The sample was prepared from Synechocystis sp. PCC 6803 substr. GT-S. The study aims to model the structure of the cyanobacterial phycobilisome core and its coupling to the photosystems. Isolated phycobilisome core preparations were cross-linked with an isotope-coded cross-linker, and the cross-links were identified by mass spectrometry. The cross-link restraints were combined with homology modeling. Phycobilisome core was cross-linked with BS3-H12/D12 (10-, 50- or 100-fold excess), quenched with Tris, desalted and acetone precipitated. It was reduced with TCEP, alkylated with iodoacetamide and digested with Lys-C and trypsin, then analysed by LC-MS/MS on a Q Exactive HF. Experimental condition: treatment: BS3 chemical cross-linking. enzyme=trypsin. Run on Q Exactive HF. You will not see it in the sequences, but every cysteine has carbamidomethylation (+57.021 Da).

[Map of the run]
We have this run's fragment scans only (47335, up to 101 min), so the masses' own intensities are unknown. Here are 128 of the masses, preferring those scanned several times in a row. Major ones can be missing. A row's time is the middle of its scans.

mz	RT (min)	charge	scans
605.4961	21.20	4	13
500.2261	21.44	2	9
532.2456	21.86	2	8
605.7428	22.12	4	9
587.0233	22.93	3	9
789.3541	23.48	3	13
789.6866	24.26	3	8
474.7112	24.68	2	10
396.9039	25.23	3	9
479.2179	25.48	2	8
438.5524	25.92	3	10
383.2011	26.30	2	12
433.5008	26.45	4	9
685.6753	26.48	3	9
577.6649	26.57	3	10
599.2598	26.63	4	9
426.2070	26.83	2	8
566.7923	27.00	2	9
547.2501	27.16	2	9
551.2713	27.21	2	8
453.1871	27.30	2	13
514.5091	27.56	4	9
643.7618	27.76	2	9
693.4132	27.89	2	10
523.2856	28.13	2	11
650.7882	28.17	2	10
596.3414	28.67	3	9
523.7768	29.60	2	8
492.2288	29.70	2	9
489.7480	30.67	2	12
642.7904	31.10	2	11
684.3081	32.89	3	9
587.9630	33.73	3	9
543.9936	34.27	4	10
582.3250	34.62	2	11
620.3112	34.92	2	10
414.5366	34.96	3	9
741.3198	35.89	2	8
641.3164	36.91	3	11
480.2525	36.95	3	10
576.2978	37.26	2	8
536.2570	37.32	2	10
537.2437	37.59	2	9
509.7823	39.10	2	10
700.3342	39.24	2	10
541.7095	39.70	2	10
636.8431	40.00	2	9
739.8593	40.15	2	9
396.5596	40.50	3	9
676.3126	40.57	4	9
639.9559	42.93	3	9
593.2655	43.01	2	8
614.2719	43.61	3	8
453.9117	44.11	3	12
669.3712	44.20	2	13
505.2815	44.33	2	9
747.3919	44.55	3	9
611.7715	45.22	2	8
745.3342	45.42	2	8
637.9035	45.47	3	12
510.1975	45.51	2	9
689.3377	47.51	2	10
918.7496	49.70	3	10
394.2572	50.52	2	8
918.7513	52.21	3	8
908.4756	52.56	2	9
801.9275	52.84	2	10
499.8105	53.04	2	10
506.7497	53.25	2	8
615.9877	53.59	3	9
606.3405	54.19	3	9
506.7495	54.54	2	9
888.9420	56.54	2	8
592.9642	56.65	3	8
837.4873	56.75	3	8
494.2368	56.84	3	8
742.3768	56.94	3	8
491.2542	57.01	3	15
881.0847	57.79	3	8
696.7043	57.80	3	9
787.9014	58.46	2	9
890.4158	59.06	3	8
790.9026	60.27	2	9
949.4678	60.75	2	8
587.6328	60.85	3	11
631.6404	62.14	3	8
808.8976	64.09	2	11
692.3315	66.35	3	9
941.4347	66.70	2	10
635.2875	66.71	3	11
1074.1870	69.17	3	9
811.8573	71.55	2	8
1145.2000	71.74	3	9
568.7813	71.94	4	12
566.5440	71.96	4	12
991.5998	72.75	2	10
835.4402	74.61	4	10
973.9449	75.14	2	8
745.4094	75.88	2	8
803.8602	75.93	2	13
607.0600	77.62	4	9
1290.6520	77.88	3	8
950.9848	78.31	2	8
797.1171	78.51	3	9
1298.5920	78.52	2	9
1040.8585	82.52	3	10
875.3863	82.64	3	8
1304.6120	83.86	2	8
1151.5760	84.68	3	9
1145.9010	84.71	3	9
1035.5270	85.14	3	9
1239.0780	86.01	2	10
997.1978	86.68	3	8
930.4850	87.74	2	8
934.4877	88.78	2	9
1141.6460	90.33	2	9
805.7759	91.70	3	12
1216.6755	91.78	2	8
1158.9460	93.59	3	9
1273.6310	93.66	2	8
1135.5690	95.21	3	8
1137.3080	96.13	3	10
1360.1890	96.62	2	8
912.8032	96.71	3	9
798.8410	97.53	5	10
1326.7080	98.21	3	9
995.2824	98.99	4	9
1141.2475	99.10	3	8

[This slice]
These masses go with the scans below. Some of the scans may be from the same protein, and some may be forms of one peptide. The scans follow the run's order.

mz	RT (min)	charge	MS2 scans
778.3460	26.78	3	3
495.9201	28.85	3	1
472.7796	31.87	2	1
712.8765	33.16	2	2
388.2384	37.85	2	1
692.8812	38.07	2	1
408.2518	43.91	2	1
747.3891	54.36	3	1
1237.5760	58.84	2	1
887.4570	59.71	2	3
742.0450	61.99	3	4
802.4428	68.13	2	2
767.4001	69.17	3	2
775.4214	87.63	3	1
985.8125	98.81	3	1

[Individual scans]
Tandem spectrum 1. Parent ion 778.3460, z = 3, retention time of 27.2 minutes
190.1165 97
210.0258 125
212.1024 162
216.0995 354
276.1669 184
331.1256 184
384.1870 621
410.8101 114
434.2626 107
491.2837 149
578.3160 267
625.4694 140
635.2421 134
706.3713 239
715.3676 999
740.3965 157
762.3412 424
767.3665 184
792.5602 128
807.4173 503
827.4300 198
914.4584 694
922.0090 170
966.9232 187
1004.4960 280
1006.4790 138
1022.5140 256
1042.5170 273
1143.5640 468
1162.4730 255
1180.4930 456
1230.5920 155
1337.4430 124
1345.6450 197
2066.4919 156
Likeliest peptide: no reliable match

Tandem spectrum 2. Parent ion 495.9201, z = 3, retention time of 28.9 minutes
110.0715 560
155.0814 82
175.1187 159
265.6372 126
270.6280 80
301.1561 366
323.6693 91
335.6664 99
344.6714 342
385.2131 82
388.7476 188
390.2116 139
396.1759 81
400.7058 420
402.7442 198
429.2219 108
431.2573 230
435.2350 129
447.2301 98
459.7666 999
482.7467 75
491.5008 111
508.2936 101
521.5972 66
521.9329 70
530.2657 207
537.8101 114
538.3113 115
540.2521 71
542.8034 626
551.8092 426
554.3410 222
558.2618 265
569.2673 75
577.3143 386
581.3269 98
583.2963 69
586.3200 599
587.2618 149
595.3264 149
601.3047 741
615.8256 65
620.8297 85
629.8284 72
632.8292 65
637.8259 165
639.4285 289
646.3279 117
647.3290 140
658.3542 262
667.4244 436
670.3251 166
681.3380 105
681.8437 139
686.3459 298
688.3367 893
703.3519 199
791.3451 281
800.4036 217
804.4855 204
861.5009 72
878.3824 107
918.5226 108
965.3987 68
Likeliest peptide: VRDESVPGPNPYR
Confidence: 0.90
Protein: Peroxiredoxin sll1621 (sll1621, P73728)
Matched peaks: y1 175.12, y5++ 323.67, y7++ 400.71, y3 435.24, b5-H2O 569.27, y5 646.33, a6 658.35, b6 686.35, y6 703.35, y7 800.40

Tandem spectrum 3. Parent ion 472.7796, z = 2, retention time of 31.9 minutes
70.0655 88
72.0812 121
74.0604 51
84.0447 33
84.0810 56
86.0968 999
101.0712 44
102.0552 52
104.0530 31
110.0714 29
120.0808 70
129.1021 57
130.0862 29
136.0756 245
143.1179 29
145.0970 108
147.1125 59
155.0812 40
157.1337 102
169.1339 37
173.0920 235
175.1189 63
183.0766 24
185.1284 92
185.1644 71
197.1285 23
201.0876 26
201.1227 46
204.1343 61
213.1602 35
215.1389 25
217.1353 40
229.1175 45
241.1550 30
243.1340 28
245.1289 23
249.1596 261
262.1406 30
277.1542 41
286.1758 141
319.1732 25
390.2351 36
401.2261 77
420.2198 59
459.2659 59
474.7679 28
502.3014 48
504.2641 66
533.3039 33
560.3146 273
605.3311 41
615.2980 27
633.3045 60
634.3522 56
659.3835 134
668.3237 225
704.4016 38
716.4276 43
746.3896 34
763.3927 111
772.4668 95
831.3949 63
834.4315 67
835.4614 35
Likeliest peptide: TALVTGGGIR
Confidence: 0.99
Protein: Glucose dehydrogenase (gdh, P73684)
Matched peaks: imm. V 72.08, a1 74.06, imm. L/I 86.10, a2 145.10, b2-H2O 155.08, int AL-CO 157.13, b2 173.09, y1 175.12, int AL 185.13, int LV-CO 185.16, int VT 201.12, int LV 213.16, b3 286.18, y5 459.27, y6 560.31, y7 659.38, y8 772.47

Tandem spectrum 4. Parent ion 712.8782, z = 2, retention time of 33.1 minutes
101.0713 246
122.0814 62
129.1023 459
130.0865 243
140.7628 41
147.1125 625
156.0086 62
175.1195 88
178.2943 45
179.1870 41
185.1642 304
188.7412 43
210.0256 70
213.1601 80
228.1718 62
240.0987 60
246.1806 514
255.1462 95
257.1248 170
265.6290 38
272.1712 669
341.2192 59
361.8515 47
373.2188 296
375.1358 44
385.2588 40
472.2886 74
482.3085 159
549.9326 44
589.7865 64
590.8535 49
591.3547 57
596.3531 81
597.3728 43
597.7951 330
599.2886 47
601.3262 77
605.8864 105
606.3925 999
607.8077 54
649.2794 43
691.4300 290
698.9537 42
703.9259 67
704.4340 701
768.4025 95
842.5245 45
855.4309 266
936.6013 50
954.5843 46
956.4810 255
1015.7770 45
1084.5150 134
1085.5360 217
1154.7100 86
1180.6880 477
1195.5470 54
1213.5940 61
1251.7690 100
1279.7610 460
Likeliest peptide: LVQQTSGDNPLPR
Confidence: 0.99
Protein: Sll0148 protein (sll0148, P74453)
Matched peaks: imm. Q 101.07, y1 175.12, a2 185.16, b2 213.16, y2-NH3 255.15, y2 272.17, b3 341.22, y3 385.26, y4 482.31, y5 596.35, y11-H2O++ 597.80, y7 768.40, y8 855.43, y9 956.48

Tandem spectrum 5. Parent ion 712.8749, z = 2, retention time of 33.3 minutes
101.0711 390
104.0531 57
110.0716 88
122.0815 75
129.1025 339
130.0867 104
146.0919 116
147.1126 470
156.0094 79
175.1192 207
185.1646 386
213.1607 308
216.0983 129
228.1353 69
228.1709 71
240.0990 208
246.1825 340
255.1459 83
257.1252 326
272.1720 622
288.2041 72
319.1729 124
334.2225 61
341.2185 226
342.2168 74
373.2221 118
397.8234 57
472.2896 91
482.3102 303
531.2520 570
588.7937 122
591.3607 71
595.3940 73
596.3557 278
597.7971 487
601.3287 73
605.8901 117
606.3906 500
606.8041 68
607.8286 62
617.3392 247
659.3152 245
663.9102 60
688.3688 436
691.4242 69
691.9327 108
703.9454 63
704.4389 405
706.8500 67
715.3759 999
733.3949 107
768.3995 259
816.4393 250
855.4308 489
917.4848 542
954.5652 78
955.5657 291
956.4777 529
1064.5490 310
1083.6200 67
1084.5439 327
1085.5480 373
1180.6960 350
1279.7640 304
The same precursor as scan 4 and at about the same time. The peaks in common include scan 4's b3, y1, y2, y4, y5, y7, y8 and y9.
Likeliest peptide: LVQQTSGDNPLPR
Confidence: 0.99
Protein: Sll0148 protein (sll0148, P74453)
Matched peaks: imm. Q 101.07, y1 175.12, a2 185.16, b2 213.16, y2-NH3 255.15, y2 272.17, b3 341.22, y4 482.31, y5 596.36, y11-H2O++ 597.80, y11++ 606.80, y7 768.40, y8 855.43, y9 956.48, y10 1084.54, y10 isotope 1085.55

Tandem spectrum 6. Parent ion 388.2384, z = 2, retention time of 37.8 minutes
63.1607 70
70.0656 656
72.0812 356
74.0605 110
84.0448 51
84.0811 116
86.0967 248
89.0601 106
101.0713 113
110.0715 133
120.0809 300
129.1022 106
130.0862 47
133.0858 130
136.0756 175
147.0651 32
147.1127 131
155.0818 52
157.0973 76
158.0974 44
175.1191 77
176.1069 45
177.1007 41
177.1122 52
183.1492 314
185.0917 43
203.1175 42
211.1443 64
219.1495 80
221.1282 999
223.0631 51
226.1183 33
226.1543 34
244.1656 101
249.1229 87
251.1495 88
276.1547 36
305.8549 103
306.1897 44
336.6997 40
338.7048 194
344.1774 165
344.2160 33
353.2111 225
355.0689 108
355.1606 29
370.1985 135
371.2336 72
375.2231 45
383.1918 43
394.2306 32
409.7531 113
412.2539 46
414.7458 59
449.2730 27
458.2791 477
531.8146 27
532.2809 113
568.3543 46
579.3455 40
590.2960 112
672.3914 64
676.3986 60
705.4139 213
Likeliest peptide: VPSVVFK
Confidence: 0.95
Protein: Peroxiredoxin sll1621 (sll1621, P73728)
Matched peaks: imm. P 70.07, imm. V 72.08, imm. K-NH3 84.08, imm. F 120.08, y1-H2O 129.10, y1-NH3 130.09, y1 147.11, y6++ 338.70, y5 579.35, y6 676.40

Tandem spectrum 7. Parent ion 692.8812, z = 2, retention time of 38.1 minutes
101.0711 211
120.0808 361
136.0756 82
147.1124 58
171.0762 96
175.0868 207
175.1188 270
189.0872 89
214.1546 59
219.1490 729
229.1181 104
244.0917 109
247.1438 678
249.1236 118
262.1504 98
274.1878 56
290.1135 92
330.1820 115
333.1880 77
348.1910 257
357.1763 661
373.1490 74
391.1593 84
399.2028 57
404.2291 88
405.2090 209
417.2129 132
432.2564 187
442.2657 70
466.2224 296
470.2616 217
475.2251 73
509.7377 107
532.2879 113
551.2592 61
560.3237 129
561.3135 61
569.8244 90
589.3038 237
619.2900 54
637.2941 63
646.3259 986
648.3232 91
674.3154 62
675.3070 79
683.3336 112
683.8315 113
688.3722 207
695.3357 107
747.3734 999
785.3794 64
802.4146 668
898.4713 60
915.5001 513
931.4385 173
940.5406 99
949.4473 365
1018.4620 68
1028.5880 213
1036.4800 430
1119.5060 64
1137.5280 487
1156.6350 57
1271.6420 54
Likeliest peptide: IDQLLNQQGTVR
Confidence: 0.99
Protein: Succinate dehydrogenase flavoprotein subunit (frdA, P73479)
Matched peaks: imm. Q 101.07, y1 175.12, b2 229.12, y2 274.19, b3 357.18, y4 432.26, a4 442.27, b4 470.26, y10-H2O++ 569.82, y6 688.37, y7 802.41, y8-NH3 898.47, y8 915.50, y9 1028.59, y10 1156.64

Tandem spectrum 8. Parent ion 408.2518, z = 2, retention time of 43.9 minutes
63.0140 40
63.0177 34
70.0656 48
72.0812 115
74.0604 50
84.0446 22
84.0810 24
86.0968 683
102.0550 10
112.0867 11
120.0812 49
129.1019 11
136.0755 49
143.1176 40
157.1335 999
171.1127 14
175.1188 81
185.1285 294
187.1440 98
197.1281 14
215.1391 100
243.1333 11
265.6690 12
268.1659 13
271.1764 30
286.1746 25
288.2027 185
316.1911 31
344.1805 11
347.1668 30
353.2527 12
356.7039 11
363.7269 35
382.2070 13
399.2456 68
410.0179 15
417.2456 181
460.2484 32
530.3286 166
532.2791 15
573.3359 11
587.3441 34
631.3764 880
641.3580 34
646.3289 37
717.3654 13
Likeliest peptide: AITLEIR
Confidence: 0.98
Protein: Succinate dehydrogenase flavoprotein subunit (frdA, P73479)
Matched peaks: imm. T 74.06, imm. E-H2O 84.04, imm. L/I 86.10, imm. E 102.06, imm. R-NH3 112.09, a2 157.13, y1 175.12, b2 185.13, int IT-CO 187.14, int IT-H2O 197.13, int IT 215.14, int LE 243.13, y4++ 265.67, b3-H2O 268.17, y2-NH3 271.18, b3 286.17, y2 288.20, y5++ 316.19, int TLE 344.18, y6-H2O++ 363.73, p-H2O++ 399.25, y3 417.25, y4 530.33, y5 631.38

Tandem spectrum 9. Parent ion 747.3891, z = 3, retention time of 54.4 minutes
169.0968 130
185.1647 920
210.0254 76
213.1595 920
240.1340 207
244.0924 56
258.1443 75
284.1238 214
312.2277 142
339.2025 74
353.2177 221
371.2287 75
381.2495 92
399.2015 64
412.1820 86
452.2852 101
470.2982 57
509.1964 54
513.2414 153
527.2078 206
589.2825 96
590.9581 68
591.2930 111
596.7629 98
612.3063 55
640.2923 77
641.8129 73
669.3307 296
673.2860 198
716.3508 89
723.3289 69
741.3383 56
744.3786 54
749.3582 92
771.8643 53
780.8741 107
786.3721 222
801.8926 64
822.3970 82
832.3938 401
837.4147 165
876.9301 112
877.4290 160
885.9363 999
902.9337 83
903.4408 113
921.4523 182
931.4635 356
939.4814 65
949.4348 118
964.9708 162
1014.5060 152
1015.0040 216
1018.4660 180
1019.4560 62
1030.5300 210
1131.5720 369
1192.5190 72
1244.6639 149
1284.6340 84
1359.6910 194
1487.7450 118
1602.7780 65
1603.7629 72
Likeliest peptide: VLSVAVYNHYKRLNLLER with an iron(III) ion in place of three protons (+52.911 Da) (unlocalised)
Confidence: 0.30
Next best: VLVSAVYNHYKRLNLLER + an iron(III) ion in place of three protons (+52.911 Da) (site open), probability 0.05
Protein: ATP-dependent Clp protease ATP-binding subunit ClpX (clpX, Q55510), if the peptide is right
Matched peaks for the leading candidate: a2 185.16, b2 213.16, int SVA-H2O 240.13, int SVA 258.14, int LSVA 371.23, b4-H2O 381.25, b5-H2O 452.29, b5 470.30, y13-H2O++ 876.93, y13-NH3++ 877.43, y13++ 885.94, y14++ 921.45, y16++ 1014.51, y16++ isotope 1015.00

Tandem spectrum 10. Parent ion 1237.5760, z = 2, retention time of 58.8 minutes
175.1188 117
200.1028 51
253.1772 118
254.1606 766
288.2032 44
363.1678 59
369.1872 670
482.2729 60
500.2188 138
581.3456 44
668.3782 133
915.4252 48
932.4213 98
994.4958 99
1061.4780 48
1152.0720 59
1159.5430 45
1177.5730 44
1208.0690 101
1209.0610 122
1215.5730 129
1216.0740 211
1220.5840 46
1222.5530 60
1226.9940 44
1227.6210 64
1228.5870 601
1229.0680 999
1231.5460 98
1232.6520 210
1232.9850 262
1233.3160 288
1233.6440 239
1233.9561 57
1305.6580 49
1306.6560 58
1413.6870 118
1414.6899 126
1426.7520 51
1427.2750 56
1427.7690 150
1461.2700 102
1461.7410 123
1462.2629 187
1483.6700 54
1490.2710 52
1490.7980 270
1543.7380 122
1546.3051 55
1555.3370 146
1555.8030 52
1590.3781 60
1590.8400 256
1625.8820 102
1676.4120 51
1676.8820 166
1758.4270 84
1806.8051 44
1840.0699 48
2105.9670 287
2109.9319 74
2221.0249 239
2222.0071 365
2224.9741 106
Likeliest peptide: no reliable match

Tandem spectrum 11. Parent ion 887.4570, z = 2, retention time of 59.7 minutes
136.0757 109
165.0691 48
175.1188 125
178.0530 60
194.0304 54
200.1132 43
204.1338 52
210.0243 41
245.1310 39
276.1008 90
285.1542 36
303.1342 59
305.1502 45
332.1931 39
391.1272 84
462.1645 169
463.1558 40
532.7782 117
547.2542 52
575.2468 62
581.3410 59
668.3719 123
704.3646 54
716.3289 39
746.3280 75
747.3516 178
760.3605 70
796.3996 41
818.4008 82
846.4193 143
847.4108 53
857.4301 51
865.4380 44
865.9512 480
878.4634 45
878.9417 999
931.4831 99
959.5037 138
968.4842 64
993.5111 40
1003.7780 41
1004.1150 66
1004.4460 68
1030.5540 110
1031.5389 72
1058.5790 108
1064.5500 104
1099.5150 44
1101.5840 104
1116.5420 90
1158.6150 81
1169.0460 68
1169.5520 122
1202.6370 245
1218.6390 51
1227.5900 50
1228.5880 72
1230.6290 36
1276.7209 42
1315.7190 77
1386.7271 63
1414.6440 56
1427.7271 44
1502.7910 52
Likeliest peptide: MLEQDVVIVGGGLAGCR
Confidence: 0.90
Protein: Succinate dehydrogenase flavoprotein subunit (frdA, P73479)
Matched peaks: y1 175.12, b2 245.13, int GGGL 285.15, b6 716.33, y8 747.35, y9 846.42, p-H2O++ 878.46, p-NH3++ 878.94, y10 959.50, y11 1058.58

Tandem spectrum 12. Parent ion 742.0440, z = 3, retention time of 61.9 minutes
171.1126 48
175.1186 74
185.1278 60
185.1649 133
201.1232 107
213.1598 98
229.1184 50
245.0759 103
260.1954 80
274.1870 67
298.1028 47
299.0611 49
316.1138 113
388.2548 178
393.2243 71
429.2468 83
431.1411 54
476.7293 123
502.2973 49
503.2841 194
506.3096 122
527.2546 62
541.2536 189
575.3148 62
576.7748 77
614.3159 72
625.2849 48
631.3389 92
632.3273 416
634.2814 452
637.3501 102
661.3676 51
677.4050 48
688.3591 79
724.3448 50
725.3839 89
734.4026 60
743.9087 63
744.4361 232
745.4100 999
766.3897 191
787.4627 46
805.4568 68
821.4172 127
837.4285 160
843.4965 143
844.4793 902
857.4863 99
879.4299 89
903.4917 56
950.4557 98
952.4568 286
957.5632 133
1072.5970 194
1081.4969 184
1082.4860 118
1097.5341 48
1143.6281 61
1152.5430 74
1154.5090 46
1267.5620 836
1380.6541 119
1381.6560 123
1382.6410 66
Likeliest peptide: not identified

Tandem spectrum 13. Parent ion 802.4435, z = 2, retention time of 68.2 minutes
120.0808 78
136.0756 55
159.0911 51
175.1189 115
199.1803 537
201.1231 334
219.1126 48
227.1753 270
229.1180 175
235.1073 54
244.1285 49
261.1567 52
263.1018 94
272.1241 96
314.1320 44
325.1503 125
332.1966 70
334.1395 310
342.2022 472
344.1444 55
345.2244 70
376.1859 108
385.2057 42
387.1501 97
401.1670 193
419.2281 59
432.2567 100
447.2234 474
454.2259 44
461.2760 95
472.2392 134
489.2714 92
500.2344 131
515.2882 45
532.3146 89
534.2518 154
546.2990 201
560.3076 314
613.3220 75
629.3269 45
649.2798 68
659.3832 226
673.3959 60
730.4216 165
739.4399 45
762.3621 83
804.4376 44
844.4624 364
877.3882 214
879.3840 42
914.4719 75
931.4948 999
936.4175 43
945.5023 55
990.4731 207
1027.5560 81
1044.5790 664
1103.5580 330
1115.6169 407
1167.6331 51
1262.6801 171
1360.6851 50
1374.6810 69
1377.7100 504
Likeliest peptide: none found

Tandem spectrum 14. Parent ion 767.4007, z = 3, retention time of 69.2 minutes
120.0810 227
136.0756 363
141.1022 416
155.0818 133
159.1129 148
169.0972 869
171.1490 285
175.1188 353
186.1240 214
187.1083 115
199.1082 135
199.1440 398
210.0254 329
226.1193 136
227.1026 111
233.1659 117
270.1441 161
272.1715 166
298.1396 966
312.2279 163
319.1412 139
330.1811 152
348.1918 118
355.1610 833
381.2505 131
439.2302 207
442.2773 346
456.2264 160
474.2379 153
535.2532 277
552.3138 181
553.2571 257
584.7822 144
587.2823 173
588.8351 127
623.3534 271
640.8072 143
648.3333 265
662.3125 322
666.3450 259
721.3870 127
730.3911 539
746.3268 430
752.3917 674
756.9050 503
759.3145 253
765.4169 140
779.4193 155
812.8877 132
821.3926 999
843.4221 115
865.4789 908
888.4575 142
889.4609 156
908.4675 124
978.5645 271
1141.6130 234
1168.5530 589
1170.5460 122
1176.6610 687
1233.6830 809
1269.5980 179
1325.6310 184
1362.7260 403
Likeliest peptide: VVLFSLPGAFTPTCSSNHLPR
Confidence: 0.90
Protein: Peroxiredoxin sll1621 (sll1621, P73728)
Matched peaks: imm. F 120.08, a2 171.15, y1 175.12, b2 199.14, y2 272.17, b3 312.23, y10++ 584.78, y15-NH3++ 812.89, y15++ 821.39, y10 1168.55, y11 1269.60

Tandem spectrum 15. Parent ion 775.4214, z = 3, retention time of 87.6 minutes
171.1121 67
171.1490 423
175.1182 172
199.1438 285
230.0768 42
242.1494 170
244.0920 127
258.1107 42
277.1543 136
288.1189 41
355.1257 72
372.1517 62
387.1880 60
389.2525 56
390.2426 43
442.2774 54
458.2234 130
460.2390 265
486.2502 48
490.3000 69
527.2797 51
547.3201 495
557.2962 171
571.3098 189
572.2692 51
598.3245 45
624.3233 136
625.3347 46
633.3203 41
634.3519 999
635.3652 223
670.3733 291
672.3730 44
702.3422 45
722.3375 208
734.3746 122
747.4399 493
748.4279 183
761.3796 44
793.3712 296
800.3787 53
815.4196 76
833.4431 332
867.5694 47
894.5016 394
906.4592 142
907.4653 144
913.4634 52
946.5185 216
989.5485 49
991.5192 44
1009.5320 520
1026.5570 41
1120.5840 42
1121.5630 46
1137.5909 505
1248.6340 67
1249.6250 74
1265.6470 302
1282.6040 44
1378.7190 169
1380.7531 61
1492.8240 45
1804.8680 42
Likeliest peptide: VVTDAALYLLQQDFLSGTTIR
Confidence: 0.99
Protein: Glucose dehydrogenase (gdh, P73684)
Matched peaks: a2 171.15, y1 175.12, b2 199.14, int LQ 242.15, int QD 244.09, int DAA 258.11, int LY 277.15, int TDA 288.12, int QQD 372.15, int VTDA 387.19, y3 389.25, b5 486.25, y4 490.30, y5 547.32, b6 557.30, y11-H2O++ 624.32, y11++ 633.32, y6 634.35, b7 670.37, y7 747.44, b8-H2O 815.42, b8 833.44, y8 894.50, b9 946.52, y9-H2O 991.52, y9 1009.53, y10-NH3 1120.58, y10 1137.59, y11-NH3 1248.63, y11 1265.65, y12 1378.72

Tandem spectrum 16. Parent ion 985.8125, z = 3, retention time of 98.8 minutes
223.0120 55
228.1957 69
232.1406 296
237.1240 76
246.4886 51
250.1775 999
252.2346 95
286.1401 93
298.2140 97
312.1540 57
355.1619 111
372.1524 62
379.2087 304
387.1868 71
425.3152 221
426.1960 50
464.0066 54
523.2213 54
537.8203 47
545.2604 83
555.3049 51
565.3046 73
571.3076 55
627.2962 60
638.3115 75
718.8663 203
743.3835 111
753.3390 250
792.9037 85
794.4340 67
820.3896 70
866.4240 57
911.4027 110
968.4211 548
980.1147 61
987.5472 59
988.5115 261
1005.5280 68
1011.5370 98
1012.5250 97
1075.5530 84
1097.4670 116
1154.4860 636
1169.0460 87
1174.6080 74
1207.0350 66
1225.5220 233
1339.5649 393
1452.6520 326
Likeliest peptide: VDATSAFGAIAAVETVINAGEGSADCVFGR
Confidence: 0.99
Protein: Sll0148 protein (sll0148, P74453)
Matched peaks: y2 232.14, b3 286.14, int NAGE 372.15, y3 379.21, b4 387.19, b6 545.26, y5 638.31, y6 753.34, b9 820.39, y8 911.40, y9 968.42, b12 1075.55, y10 1097.47, y11 1154.49, b13 1174.61, y12 1225.52, y13 1339.56, y14 1452.65

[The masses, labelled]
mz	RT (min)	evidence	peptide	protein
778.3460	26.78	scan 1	no label	-
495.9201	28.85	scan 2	VRDESVPGPNPYR	sll1621
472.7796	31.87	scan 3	TALVTGGGIR	gdh
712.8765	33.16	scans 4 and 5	LVQQTSGDNPLPR	Sll0148 protein (P74453)
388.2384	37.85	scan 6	VPSVVFK	sll1621
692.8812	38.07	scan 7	IDQLLNQQGTVR	frdA
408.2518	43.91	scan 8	AITLEIR	frdA
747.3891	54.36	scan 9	VLSVAVYNHYKRLNLLER plus an iron(III) ion in place of three protons (+52.911 Da), site not determined (only a guess)	clpX, if the peptide is right
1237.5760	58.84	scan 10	no label	-
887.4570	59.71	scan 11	MLEQDVVIVGGGLAGCR	frdA
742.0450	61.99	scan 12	no label	-
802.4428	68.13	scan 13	no label	-
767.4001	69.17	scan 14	VVLFSLPGAFTPTCSSNHLPR	sll1621
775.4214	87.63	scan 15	VVTDAALYLLQQDFLSGTTIR	gdh
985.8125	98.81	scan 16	VDATSAFGAIAAVETVINAGEGSADCVFGR	Sll0148 protein (P74453)

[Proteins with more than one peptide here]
- Scans 2, 6 and 14: 3 peptides of Peroxiredoxin sll1621 (sll1621, P73728). These scans cover residues 6-12, 15-27 and 42-62 of its 189 residues.
- Scans 3 and 15: 2 peptides of Glucose dehydrogenase (gdh, P73684). These scans cover residues 7-16 and 219-239 of its 248 residues.
- Scans 4, 5 and 16: 2 peptides of Sll0148 protein (sll0148, P74453). These scans cover residues 435-464 and 529-541 of its 735 residues.
- Scans 7, 8 and 11: 3 peptides of Succinate dehydrogenase flavoprotein subunit (frdA, P73479). These scans cover residues 1-17, 283-289 and 434-445 of its 575 residues.